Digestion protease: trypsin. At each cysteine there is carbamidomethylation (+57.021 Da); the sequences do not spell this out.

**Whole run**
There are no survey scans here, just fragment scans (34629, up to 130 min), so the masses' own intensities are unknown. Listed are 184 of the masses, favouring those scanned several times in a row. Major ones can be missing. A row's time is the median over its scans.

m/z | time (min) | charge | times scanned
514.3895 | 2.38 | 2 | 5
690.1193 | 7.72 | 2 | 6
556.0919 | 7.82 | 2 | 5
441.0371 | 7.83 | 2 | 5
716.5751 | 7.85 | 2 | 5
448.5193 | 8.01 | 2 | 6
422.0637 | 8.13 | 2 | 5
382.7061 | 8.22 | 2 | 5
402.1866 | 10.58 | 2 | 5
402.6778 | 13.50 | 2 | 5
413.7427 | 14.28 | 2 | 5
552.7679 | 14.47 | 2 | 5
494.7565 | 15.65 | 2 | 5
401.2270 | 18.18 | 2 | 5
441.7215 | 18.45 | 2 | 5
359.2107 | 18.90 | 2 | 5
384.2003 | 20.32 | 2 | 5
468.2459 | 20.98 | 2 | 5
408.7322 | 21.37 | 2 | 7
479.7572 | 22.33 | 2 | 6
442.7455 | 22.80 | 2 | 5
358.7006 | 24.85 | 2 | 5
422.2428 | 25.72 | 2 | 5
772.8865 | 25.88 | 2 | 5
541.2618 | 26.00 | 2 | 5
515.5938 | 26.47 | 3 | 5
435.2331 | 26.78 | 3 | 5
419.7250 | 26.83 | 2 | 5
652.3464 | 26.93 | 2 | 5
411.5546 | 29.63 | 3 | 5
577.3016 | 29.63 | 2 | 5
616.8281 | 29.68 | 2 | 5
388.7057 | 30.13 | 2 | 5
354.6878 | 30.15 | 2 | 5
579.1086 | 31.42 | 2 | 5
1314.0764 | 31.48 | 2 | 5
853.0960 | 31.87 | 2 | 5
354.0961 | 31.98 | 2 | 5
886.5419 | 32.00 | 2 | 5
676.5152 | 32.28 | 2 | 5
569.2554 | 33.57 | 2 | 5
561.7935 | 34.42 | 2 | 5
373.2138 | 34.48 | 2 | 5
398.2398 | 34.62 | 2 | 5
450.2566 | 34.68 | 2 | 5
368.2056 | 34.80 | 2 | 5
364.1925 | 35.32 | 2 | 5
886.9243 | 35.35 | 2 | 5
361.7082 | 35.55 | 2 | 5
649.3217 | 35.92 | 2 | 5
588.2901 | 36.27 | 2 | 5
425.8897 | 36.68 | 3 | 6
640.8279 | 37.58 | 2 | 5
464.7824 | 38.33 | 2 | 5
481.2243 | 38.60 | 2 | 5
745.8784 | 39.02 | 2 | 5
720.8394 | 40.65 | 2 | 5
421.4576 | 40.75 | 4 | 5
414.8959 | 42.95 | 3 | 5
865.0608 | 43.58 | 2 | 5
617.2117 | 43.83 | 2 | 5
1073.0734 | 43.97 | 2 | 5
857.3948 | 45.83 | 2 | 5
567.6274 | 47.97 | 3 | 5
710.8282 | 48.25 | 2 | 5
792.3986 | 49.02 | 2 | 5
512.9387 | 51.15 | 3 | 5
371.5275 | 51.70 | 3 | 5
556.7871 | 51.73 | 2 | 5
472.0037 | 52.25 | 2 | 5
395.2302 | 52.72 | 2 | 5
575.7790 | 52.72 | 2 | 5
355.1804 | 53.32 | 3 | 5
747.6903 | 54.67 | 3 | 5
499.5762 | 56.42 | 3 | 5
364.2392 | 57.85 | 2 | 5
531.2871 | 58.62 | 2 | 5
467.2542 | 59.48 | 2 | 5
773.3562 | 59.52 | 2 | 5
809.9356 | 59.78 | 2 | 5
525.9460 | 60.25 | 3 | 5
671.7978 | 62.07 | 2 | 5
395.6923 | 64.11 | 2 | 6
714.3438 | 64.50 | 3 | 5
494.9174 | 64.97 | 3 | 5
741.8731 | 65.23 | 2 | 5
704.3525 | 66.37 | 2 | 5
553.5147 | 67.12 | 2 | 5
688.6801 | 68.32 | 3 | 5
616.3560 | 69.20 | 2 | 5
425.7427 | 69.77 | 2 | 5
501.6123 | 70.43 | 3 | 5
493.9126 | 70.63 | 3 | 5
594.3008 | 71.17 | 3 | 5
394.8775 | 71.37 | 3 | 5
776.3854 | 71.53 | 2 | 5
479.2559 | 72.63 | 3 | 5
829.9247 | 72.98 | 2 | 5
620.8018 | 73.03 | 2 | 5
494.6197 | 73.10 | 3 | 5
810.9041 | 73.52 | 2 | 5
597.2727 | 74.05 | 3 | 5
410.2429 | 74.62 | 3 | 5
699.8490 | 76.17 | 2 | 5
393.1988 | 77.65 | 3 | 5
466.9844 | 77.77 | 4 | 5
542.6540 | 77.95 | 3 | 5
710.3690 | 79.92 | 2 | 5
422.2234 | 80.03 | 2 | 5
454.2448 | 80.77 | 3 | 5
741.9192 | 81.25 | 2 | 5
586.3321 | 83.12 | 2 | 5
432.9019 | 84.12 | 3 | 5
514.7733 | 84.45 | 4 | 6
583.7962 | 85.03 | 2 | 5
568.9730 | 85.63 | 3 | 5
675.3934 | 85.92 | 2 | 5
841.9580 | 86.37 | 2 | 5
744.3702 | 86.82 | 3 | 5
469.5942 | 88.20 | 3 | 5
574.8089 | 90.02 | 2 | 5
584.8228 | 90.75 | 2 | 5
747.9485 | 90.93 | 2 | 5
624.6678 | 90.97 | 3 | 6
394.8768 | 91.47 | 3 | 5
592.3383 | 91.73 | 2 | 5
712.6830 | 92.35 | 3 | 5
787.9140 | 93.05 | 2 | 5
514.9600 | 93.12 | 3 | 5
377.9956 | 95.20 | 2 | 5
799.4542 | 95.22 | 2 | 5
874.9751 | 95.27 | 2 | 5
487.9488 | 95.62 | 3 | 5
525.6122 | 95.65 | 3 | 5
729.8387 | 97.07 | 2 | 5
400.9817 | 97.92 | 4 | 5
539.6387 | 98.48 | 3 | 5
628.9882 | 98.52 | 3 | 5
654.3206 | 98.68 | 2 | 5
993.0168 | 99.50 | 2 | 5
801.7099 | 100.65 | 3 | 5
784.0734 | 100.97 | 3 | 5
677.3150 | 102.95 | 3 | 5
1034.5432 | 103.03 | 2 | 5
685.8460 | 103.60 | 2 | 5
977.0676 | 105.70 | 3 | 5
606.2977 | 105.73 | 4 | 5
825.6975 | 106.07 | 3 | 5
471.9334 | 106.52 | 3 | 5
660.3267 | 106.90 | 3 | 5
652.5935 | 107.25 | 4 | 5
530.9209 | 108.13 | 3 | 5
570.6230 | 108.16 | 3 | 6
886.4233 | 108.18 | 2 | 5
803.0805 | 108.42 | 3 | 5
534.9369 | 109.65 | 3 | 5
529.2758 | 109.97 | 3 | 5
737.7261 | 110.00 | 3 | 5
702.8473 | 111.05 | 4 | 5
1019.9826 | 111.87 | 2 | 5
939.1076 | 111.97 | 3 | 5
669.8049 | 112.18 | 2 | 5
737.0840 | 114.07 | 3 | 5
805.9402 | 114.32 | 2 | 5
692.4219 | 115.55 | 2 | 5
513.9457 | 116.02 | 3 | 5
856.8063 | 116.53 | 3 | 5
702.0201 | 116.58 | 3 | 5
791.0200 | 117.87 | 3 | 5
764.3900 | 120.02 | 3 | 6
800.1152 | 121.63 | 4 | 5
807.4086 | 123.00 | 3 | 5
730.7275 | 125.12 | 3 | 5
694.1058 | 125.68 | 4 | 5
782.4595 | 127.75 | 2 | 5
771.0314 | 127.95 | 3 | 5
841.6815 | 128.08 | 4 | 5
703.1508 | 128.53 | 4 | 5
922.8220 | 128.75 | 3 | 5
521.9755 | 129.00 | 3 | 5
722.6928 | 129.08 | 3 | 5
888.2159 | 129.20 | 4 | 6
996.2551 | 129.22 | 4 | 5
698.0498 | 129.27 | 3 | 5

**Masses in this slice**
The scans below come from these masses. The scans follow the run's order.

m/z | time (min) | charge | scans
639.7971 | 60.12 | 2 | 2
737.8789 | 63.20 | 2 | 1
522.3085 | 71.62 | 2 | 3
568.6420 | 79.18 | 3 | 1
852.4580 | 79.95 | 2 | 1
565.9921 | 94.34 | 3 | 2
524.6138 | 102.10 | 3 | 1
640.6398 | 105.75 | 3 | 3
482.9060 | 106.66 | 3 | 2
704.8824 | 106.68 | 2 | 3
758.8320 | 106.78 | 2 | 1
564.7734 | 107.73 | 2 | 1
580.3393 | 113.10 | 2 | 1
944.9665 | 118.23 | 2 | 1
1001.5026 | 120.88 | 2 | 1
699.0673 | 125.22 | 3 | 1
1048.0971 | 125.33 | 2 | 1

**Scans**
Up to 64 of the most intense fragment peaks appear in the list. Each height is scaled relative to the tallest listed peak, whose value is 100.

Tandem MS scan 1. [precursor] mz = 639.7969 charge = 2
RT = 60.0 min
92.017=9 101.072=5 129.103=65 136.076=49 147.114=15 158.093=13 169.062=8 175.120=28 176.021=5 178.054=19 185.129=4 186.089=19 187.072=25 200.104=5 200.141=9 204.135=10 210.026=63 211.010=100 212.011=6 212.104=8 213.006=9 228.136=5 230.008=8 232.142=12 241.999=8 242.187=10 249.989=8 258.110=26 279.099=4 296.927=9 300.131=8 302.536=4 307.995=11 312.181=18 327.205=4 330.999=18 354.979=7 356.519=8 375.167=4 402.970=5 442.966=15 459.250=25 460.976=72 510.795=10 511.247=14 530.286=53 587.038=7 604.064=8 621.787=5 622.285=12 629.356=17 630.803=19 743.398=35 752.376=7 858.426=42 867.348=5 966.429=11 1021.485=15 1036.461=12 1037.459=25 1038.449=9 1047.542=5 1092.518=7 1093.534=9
Best hit: EGAYDNVAFHR
Probability: 99%
Fragment ions: {"y4": 530.286, "imm(Y)": 136.076, "y7": 858.426, "y6": 743.398, "y1": 175.120, "b3": 258.110, "b2": 187.072, "y3": 459.250, "y2": 312.181, "y5": 629.356, "y8": 1021.485, "y8^2": 511.247, "y1-NH3": 158.093, "b2-H2O": 169.062, "y9": 1092.518}

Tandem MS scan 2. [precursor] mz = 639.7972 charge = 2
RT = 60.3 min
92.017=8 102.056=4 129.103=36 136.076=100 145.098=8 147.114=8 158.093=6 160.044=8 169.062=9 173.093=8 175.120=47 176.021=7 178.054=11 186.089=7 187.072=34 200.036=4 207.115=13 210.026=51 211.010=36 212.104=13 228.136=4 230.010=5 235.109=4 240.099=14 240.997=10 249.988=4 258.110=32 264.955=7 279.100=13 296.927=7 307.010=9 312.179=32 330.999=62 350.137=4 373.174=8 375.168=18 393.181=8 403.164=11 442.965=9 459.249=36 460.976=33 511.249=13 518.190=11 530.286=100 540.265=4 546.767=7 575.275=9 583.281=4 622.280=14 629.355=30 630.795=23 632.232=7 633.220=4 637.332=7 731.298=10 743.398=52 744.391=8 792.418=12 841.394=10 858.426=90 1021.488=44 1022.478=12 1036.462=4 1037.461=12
Same precursor as scan 1 and at about the same time. The peaks in common include that scan's y2, y3, y4, y5, y6, y7, y8 and y8^2.
Best hit: EGAYDNVAFHR
Probability: 99%
Fragment ions: {"imm(Y)": 136.076, "y4": 530.286, "y7": 858.426, "y6": 743.398, "y1": 175.120, "y8": 1021.488, "y3": 459.249, "b2": 187.072, "b3": 258.110, "y2": 312.179, "y5": 629.355, "prec-H2O^2": 630.795, "b3-H2O": 240.099, "y8^2": 511.249, "internal-AY-CO": 207.115, "internal-YD": 279.100, "b4-H2O": 403.164, "b5-H2O": 518.190, "b7-H2O": 731.298, "y7-NH3": 841.394, "y10^2": 575.275, "b2-H2O": 169.062, "y9^2": 546.767, "b6-H2O": 632.232, "y1-NH3": 158.093, "a1": 102.056, "b6-NH3": 633.220, "internal-AY": 235.109, "internal-AYD": 350.137}

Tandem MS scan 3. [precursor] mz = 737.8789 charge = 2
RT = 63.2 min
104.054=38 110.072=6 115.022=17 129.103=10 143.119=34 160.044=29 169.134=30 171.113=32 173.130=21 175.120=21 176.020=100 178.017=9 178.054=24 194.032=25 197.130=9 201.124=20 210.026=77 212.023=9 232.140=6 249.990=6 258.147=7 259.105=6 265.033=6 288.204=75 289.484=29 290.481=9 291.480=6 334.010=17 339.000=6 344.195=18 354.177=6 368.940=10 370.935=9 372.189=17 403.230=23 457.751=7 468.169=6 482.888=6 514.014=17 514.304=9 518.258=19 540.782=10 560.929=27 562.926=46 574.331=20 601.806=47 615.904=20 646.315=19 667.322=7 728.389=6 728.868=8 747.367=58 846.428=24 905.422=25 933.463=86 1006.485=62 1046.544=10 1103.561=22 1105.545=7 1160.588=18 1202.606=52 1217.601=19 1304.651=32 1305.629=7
Best hit: VASGGGLSVTQDDIR
Probability: 99%
Fragment ions: {"y8": 933.463, "y2": 288.204, "y6": 747.367, "a2": 143.119, "b2": 171.113, "y13": 1304.651, "y7": 846.428, "y3": 403.230, "y10": 1103.561, "y1": 175.120, "y5": 646.315, "y4": 518.258, "y12": 1217.601, "a5": 344.195, "y11": 1160.588, "b5": 372.189, "y9": 1046.544, "prec-H2O^2": 728.868, "b3": 258.147, "internal-SGGG": 259.105, "b9": 728.389, "b5-H2O": 354.177}

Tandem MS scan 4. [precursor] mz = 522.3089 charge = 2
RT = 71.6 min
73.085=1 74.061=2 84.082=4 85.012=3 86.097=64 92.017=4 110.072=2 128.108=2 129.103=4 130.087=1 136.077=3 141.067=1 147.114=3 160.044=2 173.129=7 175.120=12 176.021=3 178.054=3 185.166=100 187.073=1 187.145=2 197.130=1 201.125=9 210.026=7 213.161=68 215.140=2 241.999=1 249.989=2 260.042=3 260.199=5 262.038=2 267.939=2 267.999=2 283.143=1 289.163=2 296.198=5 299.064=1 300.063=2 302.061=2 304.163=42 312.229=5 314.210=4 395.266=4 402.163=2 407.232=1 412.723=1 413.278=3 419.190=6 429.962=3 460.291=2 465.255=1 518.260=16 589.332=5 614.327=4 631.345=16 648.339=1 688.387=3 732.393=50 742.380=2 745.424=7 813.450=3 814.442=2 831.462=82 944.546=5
Best hit: VIVTLVDER
Probability: 99%
Fragment ions: {"a2": 185.166, "y7": 831.462, "b2": 213.161, "imm(L/I)": 86.097, "y6": 732.393, "y2": 304.163, "y5": 631.345, "y4": 518.260, "y1": 175.120, "internal-VT": 201.125, "internal-VT-CO": 173.129, "y3": 419.190, "internal-IVT-H2O": 296.198, "b3": 312.229, "y8": 944.546, "b4-H2O": 395.266, "internal-IVT": 314.210, "b4": 413.278, "y7-H2O": 813.450, "internal-TL": 215.140, "y3-NH3": 402.163, "internal-TL-CO": 187.145, "y7-NH3": 814.442, "imm(T)": 74.061, "internal-TL-H2O": 197.130, "y7-H2O^2": 407.232}

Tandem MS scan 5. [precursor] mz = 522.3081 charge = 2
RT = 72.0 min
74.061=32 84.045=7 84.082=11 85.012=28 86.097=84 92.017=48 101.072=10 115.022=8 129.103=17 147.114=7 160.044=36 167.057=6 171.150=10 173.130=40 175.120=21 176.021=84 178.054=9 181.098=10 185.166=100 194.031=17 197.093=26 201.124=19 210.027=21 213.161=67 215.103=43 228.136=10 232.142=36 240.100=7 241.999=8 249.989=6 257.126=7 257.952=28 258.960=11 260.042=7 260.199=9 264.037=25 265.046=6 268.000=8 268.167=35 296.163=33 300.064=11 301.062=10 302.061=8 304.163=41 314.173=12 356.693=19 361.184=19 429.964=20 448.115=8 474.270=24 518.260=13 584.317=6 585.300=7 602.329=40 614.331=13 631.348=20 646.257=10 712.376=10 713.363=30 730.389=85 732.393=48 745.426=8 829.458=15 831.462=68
The same precursor as scan 4 and at about the same time. Recurring here: scan 4's b2, y1, y2, y4, y5, y6 and y7.
Best hit: VIVTLVDER
Probability: 99%
Fragment ions: {"a2": 185.166, "imm(L/I)": 86.097, "y7": 831.462, "b2": 213.161, "y6": 732.393, "y2": 304.163, "imm(T)": 74.061, "y1": 175.120, "y5": 631.348, "y4": 518.260, "imm(E-H2O)": 84.045}

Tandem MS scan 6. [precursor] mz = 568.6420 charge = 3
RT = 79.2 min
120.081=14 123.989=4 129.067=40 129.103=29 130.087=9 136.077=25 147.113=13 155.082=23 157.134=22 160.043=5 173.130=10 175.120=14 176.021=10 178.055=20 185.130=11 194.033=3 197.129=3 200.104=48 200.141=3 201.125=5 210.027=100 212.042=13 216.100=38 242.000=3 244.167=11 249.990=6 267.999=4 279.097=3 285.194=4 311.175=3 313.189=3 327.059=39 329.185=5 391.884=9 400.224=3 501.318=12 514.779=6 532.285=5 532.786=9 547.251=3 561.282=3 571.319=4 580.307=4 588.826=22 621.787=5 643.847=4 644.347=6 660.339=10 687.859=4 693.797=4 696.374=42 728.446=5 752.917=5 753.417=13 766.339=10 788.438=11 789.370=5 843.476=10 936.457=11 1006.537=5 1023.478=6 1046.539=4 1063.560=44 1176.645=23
Best hit: GAALSQIGYDNLTRPK
Probability: 99%
Fragment ions: {"b3": 200.104, "y9": 1063.560, "y12^2": 696.374, "b2": 129.067, "internal-SQ": 216.100, "y1-H2O": 129.103, "imm(Y)": 136.077, "y10": 1176.645, "y10^2": 588.826, "internal-AL-CO": 157.134, "y1": 147.113, "y4": 501.318, "y2": 244.167, "internal-AL": 185.130, "y14^2": 788.438, "y7": 843.476, "internal-LS-CO": 173.130, "y1-NH3": 130.087, "y11-NH3^2": 644.347, "y6": 728.446, "internal-LS": 201.125, "y8": 1006.537, "internal-LSQ": 329.185, "y9^2": 532.285, "y13^2": 752.917, "y9-NH3": 1046.539, "y11-H2O^2": 643.847, "a4": 285.194, "y12-NH3^2": 687.859, "y10-NH3^2": 580.307, "internal-LSQ-H2O": 311.175, "b4": 313.189, "internal-YD": 279.097, "b5": 400.224}

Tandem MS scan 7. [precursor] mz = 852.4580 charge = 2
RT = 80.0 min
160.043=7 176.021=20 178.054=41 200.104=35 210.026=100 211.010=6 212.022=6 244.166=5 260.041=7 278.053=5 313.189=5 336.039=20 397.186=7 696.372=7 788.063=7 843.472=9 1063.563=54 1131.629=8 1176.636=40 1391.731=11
The same neutral mass as scan 6, at another charge. Recurring here: scan 6's b3, b4, y2, y7, y9, y10 and y12^2.
Best hit: GAALSQIGYDNLTRPK
Probability: 90%
Fragment ions: {"y9": 1063.563, "y10": 1176.636, "b3": 200.104, "y12": 1391.731, "y7": 843.472, "y12^2": 696.372, "b4": 313.189, "y2": 244.166}

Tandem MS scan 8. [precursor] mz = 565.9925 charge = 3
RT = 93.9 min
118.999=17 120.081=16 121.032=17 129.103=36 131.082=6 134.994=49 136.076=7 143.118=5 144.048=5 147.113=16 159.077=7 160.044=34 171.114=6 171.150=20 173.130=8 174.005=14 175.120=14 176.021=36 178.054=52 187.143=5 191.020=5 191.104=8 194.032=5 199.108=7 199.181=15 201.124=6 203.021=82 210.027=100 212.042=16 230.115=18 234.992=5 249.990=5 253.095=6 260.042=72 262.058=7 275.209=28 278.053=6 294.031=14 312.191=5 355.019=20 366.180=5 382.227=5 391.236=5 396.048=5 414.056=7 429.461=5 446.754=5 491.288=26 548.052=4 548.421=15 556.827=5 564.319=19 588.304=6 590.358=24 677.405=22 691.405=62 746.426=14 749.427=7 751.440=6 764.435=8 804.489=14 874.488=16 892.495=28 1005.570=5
Best hit: VVDHLLSQITVTDKK
Probability: 99%
Fragment ions: {"y6": 691.405, "y1-H2O": 129.103, "b8": 892.495, "y2": 275.209, "y4": 491.288, "y5": 590.358, "b6": 677.405, "a2": 171.150, "b5": 564.319, "b8-H2O": 874.488, "y1": 147.113, "b7-H2O": 746.426, "y7": 804.489, "b7": 764.435, "y13^2": 749.427, "internal-DHL": 366.180, "b8^2": 446.754, "b9": 1005.570}

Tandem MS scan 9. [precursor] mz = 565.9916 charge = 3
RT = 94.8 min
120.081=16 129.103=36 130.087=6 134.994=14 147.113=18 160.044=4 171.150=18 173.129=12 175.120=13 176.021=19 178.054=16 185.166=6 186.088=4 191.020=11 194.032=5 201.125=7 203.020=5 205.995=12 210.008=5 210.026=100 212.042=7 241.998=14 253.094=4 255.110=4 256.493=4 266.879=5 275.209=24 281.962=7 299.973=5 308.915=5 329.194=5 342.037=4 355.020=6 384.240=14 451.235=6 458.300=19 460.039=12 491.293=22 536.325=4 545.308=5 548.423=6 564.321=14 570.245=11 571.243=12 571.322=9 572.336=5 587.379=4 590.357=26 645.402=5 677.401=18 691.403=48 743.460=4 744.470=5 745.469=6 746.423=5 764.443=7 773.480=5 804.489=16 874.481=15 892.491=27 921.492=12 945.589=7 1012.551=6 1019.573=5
The same precursor as scan 8. Shared peaks include that scan's b7, b8, y1, y2, y4, y5, y6 and y7.
Best hit: VVDHLLSQITVTDKK
Probability: 99%
Fragment ions: {"y6": 691.403, "y1-H2O": 129.103, "b8": 892.491, "y5": 590.357, "y2": 275.209, "y4": 491.293, "a2": 171.150, "y1": 147.113, "b6": 677.401, "y7": 804.489, "b8-H2O": 874.481, "b5": 564.321, "b7": 764.443, "y1-NH3": 130.087, "b4": 451.235, "b7-H2O": 746.423, "y5-H2O": 572.336, "b10-NH3^2": 545.308, "y9": 1019.573, "a5": 536.325}

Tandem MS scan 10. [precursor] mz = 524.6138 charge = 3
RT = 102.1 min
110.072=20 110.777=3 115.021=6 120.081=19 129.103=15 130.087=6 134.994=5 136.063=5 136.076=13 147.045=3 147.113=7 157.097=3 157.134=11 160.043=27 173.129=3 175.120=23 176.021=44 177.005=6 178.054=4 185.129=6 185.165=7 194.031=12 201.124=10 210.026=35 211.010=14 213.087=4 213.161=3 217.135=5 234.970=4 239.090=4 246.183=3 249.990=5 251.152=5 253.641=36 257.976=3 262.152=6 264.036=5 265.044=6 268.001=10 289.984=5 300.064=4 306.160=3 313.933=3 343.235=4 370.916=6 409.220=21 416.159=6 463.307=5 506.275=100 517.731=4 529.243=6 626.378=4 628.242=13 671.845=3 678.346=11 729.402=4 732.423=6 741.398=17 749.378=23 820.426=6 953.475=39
Best hit: VLIHYDPDIPFSR
Probability: 99%
Fragment ions: {"y4": 506.275, "b8": 953.475, "y4^2": 253.641, "y1": 175.120, "y3": 409.220, "imm(H)": 110.072, "imm(F)": 120.081, "b6": 741.398, "imm(Y)": 136.076, "a2": 185.165, "internal-HYD": 416.159, "internal-IHYD": 529.243, "y2": 262.152, "internal-IH": 251.152, "b4": 463.307, "internal-DP": 213.087, "b2": 213.161}

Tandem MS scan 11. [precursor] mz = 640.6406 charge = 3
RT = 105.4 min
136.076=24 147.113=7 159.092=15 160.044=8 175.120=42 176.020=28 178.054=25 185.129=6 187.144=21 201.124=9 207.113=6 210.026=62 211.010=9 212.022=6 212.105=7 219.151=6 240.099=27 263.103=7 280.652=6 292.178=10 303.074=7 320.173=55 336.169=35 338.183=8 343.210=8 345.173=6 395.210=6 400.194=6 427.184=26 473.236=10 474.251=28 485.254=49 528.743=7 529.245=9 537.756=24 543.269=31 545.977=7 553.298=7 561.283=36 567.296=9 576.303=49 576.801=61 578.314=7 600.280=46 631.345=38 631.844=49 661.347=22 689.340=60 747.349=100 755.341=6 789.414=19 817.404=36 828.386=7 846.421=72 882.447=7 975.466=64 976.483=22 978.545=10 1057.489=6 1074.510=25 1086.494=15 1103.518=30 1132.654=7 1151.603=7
Best hit: RYPGSQQQEVFDFYR
Probability: 99%
Fragment ions: {"y5": 747.349, "y6": 846.421, "y7": 975.466, "b6": 689.340, "b2": 320.173, "y3": 485.254, "y4": 600.280, "y1": 175.120, "b7": 817.404, "b5": 561.283, "b6-H2O^2": 336.169, "b5-H2O": 543.269, "y8": 1103.518, "b4": 474.251, "b9": 1074.510, "b9^2": 537.756, "imm(Y)": 136.076, "a6": 661.347, "y8-NH3": 1086.494, "b8^2": 473.236, "a2": 292.178, "b9-NH3^2": 529.245, "y2": 338.183, "b9-H2O^2": 528.743, "internal-FD": 263.103, "b6^2": 345.173, "b9-NH3": 1057.489, "b3-NH3": 400.194}

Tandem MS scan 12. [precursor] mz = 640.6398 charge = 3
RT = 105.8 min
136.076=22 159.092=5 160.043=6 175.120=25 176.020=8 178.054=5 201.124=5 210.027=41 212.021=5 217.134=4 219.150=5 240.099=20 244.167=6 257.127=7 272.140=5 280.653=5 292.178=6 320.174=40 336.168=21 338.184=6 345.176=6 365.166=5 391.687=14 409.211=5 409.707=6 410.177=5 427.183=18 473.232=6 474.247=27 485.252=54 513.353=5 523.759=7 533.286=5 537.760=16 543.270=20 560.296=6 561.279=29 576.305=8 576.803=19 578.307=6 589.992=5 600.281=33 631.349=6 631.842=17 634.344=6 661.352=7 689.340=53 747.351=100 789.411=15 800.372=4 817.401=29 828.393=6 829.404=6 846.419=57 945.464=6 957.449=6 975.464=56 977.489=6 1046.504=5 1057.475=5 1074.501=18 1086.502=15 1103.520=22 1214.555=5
Same precursor as scan 11 and at about the same time. Shared peaks include scan 11's y1, y2, y3, y4, y5, y6, y7 and y8.
Best hit: RYPGSQQQEVFDFYR
Probability: 99%
Fragment ions: {"y5": 747.351, "y6": 846.419, "y7": 975.464, "y3": 485.252, "b6": 689.340, "b2": 320.174, "y4": 600.281, "b7": 817.401, "b5": 561.279, "b4": 474.247, "y1": 175.120, "y8": 1103.520, "imm(Y)": 136.076, "b6-H2O^2": 336.168, "b5-H2O": 543.270, "b9": 1074.501, "b9^2": 537.760, "y8-NH3": 1086.502, "internal-QQ": 257.127, "a2": 292.178, "y7-H2O": 957.449, "b8": 945.464, "b8^2": 473.232, "y2": 338.184, "b6^2": 345.176, "b5-H2O^2": 272.140, "a9": 1046.504, "y9-NH3": 1214.555, "a5": 533.286, "b9-NH3": 1057.475, "b7-NH3": 800.372}

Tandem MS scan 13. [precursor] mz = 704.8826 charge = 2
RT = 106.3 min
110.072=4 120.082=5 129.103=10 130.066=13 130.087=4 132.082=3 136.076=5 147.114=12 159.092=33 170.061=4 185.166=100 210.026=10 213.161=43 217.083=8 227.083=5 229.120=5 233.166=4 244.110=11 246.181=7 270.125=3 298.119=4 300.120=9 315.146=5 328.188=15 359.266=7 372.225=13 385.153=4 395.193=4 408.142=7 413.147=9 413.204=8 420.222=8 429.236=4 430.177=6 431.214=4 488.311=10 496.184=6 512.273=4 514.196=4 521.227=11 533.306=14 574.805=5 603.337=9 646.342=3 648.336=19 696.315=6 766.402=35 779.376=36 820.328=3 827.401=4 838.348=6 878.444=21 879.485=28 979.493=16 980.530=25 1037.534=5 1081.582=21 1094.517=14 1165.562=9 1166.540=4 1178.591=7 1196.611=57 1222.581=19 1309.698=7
Best hit: VLDTTIYDEIVK
Probability: 99%
Fragment ions: {"a2": 185.166, "y10": 1196.611, "b2": 213.161, "y6": 766.402, "y7": 879.485, "y8": 980.530, "y9": 1081.582, "b3": 328.188, "y1": 147.114, "internal-IYDE": 521.227, "y1-H2O": 129.103, "y4": 488.311, "y5": 603.337, "internal-DT": 217.083, "y2": 246.181, "internal-YDE": 408.142, "y3": 359.266, "y10-H2O": 1178.591, "y11": 1309.698, "imm(Y)": 136.076, "internal-LD": 229.120, "y1-NH3": 130.087, "b5-H2O": 512.273, "b4": 429.236, "internal-LDTT": 431.214, "y11-H2O^2": 646.342}
Looks chimeric with: WGADTVMDLSTGR (2+), giving b2 244.110, b3 315.146, y4 420.222, b4 430.177, y5 533.306, y6 648.336, y7 779.376, y8 878.444, y9 979.493, y10 1094.517, y11 1165.562, y12 1222.581

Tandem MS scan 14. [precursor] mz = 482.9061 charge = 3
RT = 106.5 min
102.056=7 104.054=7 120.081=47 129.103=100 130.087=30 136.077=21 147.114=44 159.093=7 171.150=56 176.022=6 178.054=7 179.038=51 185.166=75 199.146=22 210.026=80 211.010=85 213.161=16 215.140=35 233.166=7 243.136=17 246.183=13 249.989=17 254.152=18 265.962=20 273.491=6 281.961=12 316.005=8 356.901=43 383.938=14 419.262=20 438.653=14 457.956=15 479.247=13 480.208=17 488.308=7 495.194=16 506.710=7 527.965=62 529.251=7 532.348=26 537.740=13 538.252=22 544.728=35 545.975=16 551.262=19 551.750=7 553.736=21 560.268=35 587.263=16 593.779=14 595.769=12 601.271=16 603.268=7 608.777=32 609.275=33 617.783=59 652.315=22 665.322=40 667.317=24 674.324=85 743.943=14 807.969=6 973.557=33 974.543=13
Compared with scan 13, this peptide measures about 37.95 Da heavier. Recurring here: that scan's b2, y1, y2 and y4.
Best hit: VLDTTIYDEIVK plus a calcium ion in place of two protons (+37.947 Da), site not determined
Probability: 90%
Fragment ions: {"y1-H2O": 129.103, "y11^2": 674.324, "a2": 185.166, "y10^2": 617.783, "y1": 147.114, "y11-H2O^2": 665.322, "y9^2": 560.268, "y10-NH3^2": 609.275, "y10-H2O^2": 608.777, "y1-NH3": 130.087, "imm(Y)": 136.077, "y9-H2O^2": 551.262, "b2": 213.161, "y2": 246.183, "imm(E)": 102.056, "y4": 488.308, "y9-NH3^2": 551.750}

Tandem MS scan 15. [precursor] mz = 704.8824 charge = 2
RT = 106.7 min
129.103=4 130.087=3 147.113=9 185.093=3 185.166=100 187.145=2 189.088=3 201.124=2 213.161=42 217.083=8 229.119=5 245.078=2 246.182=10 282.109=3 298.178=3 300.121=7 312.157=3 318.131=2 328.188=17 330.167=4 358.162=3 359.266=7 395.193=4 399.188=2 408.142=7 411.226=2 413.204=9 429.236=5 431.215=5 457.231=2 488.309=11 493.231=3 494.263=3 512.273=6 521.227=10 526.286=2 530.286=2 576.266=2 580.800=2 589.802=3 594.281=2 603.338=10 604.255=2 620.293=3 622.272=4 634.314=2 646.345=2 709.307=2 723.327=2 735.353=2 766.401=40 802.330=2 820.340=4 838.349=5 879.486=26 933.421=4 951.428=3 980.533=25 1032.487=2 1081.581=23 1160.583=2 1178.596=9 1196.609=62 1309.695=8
Same precursor as scan 13 and at about the same time. Recurring here: scan 13's y4, y5, y6, y7, y8, y9, y10 and y11.
Best hit: VLDTTIYDEIVK
Probability: 99%
Fragment ions: {"a2": 185.166, "y10": 1196.609, "b2": 213.161, "y6": 766.401, "y7": 879.486, "y8": 980.533, "y9": 1081.581, "b3": 328.188, "y4": 488.309, "y5": 603.338, "internal-IYDE": 521.227, "y2": 246.182, "y1": 147.113, "y10-H2O": 1178.596, "y11": 1309.695, "internal-DT": 217.083, "y3": 359.266, "internal-YDE": 408.142, "internal-DTT-H2O": 300.121, "b5-H2O": 512.273, "internal-LDTT": 431.215, "b4": 429.236, "internal-LD": 229.119, "y1-H2O": 129.103, "internal-LDT": 330.167, "internal-DEI": 358.162, "internal-LDT-H2O": 312.157, "y10-H2O^2": 589.802, "y1-NH3": 130.087, "internal-DT-CO": 189.088, "internal-TIYD": 493.231, "y11-H2O^2": 646.345, "internal-LD-CO": 201.124, "internal-DTT": 318.131, "b5": 530.286, "b4-H2O": 411.226, "b9-H2O": 1032.487, "internal-DE": 245.078, "internal-DEIV": 457.231}

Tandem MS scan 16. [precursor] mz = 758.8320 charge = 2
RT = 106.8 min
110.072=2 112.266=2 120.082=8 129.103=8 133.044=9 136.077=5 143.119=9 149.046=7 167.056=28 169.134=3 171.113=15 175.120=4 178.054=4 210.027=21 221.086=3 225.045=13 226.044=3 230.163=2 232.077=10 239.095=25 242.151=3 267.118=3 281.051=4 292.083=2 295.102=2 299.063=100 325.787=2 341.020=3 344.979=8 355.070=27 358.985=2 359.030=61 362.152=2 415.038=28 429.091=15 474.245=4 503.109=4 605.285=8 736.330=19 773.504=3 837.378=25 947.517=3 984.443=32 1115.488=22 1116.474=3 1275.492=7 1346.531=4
Best hit: GLACMFTMMNNAR
Probability: 99%
Fragment ions: {"y8": 984.443, "y7": 837.378, "y9": 1115.488, "y6": 736.330, "b2": 171.113, "imm(C(cam))": 133.044, "a2": 143.119, "y5": 605.285, "imm(F)": 120.082, "y1": 175.120, "y4": 474.245, "b3": 242.151}

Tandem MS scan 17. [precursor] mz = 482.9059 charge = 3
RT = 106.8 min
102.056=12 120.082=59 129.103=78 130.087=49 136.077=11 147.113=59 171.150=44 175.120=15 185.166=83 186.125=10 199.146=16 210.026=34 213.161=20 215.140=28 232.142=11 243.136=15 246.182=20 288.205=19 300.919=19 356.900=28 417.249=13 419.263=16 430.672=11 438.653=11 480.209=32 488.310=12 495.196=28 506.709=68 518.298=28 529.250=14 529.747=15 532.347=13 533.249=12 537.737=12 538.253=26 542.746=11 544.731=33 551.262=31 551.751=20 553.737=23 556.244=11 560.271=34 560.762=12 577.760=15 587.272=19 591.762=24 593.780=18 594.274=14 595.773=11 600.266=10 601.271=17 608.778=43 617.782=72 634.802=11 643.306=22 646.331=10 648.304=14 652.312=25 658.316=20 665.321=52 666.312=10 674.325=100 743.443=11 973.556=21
Same precursor as scan 14 and at about the same time. The peaks in common include scan 14's b2, y1, y2, y4, y9^2, y10^2 and y11^2.
Best hit: VLDTTIYDEIVK with a calcium ion in place of two protons (+37.947 Da) (unlocalised)
Probability: 90%
Fragment ions: {"y11^2": 674.325, "a2": 185.166, "y1-H2O": 129.103, "y10^2": 617.782, "y1": 147.113, "y11-H2O^2": 665.321, "y1-NH3": 130.087, "y10-H2O^2": 608.778, "y9^2": 560.271, "y9-H2O^2": 551.262, "b2": 213.161, "y9-NH3^2": 551.751, "y2": 246.182, "y4": 488.310, "imm(E)": 102.056, "imm(Y)": 136.077}

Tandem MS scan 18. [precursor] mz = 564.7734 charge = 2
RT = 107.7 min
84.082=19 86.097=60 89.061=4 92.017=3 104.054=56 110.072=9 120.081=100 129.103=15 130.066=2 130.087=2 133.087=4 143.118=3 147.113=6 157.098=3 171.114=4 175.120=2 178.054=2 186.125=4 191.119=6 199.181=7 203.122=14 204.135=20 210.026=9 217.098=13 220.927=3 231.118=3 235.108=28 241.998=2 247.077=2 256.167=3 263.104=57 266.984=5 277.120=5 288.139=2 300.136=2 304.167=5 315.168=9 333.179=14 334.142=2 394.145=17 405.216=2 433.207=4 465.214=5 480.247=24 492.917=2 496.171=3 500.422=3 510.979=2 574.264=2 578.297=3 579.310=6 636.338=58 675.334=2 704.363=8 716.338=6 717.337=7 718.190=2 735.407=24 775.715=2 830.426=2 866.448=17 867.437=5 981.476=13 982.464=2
Best hit: FDMVGVFEGK
Probability: 99%
Fragment ions: {"imm(F)": 120.081, "y6": 636.338, "b2": 263.104, "imm(M)": 104.054, "a2": 235.108, "y7": 735.407, "y4": 480.247, "y2": 204.135, "imm(K-NH3)": 84.082, "y8": 866.448, "b3": 394.145, "y1-H2O": 129.103, "internal-MV-CO": 203.122, "y3": 333.179, "y9": 981.476, "y3-H2O": 315.168, "y5": 579.310, "y1": 147.113, "internal-FE": 277.120, "internal-GVF": 304.167, "y2-H2O": 186.125, "internal-GVFE": 433.207, "internal-VGV": 256.167, "internal-MV": 231.118, "internal-VG": 157.098, "internal-MVG": 288.139, "internal-FEG": 334.142, "internal-DM": 247.077, "y1-NH3": 130.087}

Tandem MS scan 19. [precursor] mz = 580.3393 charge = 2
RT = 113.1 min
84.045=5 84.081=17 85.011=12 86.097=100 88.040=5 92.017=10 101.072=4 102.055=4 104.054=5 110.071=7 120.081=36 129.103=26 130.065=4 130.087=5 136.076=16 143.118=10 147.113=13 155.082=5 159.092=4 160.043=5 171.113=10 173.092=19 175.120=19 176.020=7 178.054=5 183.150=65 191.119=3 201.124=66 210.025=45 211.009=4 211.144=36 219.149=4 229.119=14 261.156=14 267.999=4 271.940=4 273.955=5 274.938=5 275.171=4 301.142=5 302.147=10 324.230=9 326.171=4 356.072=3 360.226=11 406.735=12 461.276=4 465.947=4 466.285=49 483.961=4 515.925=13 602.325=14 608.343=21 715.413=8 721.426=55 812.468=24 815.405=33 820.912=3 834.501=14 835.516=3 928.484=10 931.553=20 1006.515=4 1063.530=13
Best hit: DIPIITFVNK
Probability: 99%
Fragment ions: {"imm(L/I)": 86.097, "a2": 201.124, "internal-IP-CO": 183.150, "y6": 721.426, "y8^2": 466.285, "internal-IP": 211.144, "imm(F)": 120.081, "y1-H2O": 129.103, "y5": 608.343, "y8": 931.553, "imm(K-NH3)": 84.081, "y7": 834.501, "b2": 229.119, "y2": 261.156, "y1": 147.113, "y3": 360.226, "internal-IPI": 324.230, "y1-NH3": 130.087, "a1": 88.040, "internal-ITFV": 461.276, "b3": 326.171}

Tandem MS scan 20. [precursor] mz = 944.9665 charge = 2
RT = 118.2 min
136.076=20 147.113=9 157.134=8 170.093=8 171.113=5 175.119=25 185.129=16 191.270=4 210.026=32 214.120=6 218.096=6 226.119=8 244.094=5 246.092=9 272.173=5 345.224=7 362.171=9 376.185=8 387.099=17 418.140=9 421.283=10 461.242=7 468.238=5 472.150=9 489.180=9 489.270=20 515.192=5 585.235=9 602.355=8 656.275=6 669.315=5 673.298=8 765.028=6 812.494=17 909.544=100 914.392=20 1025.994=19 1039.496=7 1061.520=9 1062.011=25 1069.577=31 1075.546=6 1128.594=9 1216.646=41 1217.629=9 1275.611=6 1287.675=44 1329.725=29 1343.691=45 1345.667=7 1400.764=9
Best hit: NMGDALAFCPPLIINDK
Probability: 99%
Fragment ions: {"y8": 909.544, "y11": 1287.675, "y10": 1216.646, "y9": 1069.577, "y4": 489.270, "y7": 812.494, "internal-AL": 185.129, "internal-PPLI": 421.283, "y12": 1400.764, "b4": 418.140, "b6-NH3": 585.235, "b5": 489.180, "y1": 147.113, "b2": 246.092, "b5-NH3": 472.150, "y5": 602.355, "y3": 376.185, "internal-AL-CO": 157.134, "b7": 673.298, "b7-NH3": 656.275, "a2": 218.096, "internal-GDA": 244.094}

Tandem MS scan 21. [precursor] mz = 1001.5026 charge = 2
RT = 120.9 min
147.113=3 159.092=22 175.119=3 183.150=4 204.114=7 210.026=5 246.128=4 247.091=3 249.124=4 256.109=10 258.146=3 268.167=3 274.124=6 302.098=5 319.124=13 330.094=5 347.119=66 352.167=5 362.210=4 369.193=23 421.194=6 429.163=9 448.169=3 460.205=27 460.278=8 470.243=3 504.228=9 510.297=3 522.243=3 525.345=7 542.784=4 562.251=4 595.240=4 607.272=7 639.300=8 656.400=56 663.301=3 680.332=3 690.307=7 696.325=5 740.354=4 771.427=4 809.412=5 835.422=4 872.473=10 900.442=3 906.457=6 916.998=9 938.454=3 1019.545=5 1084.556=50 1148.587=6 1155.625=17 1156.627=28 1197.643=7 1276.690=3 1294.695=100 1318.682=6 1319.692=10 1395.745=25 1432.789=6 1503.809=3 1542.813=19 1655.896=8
Best hit: WCIFTPLPDTDPVALEK
Probability: 99%
Fragment ions: {"y12": 1294.695, "b2": 347.119, "y6": 656.400, "y10": 1084.556, "b3": 460.205, "y13": 1395.745, "imm(W)": 159.092, "y14": 1542.813, "a2": 319.124, "y8": 872.473, "internal-PDTD": 429.163, "y4": 460.278, "internal-PLPDTD": 639.300, "y15": 1655.896, "b5-H2O": 690.307, "b4": 607.272, "y11": 1197.643, "internal-CIF": 421.194, "internal-CI": 274.124, "internal-CI-CO": 246.128, "internal-IFT": 362.210, "y10^2": 542.784, "y7": 771.427, "internal-FT": 249.124, "y12-H2O": 1276.690, "internal-CIFT": 522.243, "internal-PVA": 268.167, "internal-PVALE": 510.297, "b7-H2O": 900.442, "y1": 147.113, "y2-H2O": 258.146}

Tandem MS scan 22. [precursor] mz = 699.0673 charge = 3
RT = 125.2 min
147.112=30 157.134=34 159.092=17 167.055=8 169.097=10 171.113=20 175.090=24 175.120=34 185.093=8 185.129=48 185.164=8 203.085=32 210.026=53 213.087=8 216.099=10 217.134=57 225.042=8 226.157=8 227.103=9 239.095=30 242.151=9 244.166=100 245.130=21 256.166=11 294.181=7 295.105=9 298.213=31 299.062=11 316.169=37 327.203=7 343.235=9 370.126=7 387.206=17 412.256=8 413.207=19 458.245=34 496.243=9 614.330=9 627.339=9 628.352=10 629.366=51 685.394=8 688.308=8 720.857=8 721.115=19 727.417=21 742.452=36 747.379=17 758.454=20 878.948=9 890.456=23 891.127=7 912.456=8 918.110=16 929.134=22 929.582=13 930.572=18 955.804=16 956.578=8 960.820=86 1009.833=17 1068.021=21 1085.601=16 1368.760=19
Best hit: AMLAAIGVPSVETLISQAVPK
Probability: 99%
Fragment ions: {"y2": 244.166, "y6": 629.366, "b3": 316.169, "y7": 742.452, "b5": 458.245, "b2": 203.085, "y1": 147.112, "a2": 175.090, "b8": 727.417, "y13": 1368.760, "internal-PSVE": 413.207, "b4": 387.206, "internal-LAA": 256.166, "b7": 628.352, "internal-AIG": 242.151, "y3": 343.235, "internal-PSVETL": 627.339, "y9": 956.578, "y2-H2O": 226.157}

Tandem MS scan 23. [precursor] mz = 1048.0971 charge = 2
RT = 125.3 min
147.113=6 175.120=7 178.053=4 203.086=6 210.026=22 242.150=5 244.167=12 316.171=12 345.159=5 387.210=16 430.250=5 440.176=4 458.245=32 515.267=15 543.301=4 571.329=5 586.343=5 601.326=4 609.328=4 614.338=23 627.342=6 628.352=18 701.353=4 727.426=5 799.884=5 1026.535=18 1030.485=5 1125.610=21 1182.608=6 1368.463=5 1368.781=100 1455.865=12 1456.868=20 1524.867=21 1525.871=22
Same neutral mass as scan 22, at another charge and at about the same time. Shared peaks include scan 22's b3, b4, b5, b7, b8, y1, y2 and y13.
Best hit: AMLAAIGVPSVETLISQAVPK
Probability: 90%
Fragment ions: {"y13": 1368.781, "b5": 458.245, "y15 M+1": 1525.871, "y15": 1524.867, "b7": 628.352, "b4": 387.210, "y2": 244.167, "b3": 316.171, "internal-PSVETL": 627.342, "b2": 203.086, "y1": 147.113, "a5": 430.250, "b8": 727.426, "b6": 571.329, "internal-AIG": 242.150}

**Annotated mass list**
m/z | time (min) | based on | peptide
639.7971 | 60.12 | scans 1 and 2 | EGAYDNVAFHR
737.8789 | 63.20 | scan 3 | VASGGGLSVTQDDIR
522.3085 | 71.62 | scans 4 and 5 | VIVTLVDER
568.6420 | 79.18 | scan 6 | GAALSQIGYDNLTRPK
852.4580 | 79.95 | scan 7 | GAALSQIGYDNLTRPK
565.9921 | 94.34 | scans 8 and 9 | VVDHLLSQITVTDKK
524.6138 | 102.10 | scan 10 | VLIHYDPDIPFSR
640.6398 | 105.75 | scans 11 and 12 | RYPGSQQQEVFDFYR
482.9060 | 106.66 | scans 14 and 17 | VLDTTIYDEIVK + a calcium ion in place of two protons (+37.947 Da) (site open)
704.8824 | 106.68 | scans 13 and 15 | VLDTTIYDEIVK
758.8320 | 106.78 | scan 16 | GLACMFTMMNNAR
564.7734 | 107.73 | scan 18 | FDMVGVFEGK
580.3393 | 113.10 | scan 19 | DIPIITFVNK
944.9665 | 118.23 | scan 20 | NMGDALAFCPPLIINDK
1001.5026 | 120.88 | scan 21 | WCIFTPLPDTDPVALEK
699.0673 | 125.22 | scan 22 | AMLAAIGVPSVETLISQAVPK
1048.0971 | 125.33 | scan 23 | AMLAAIGVPSVETLISQAVPK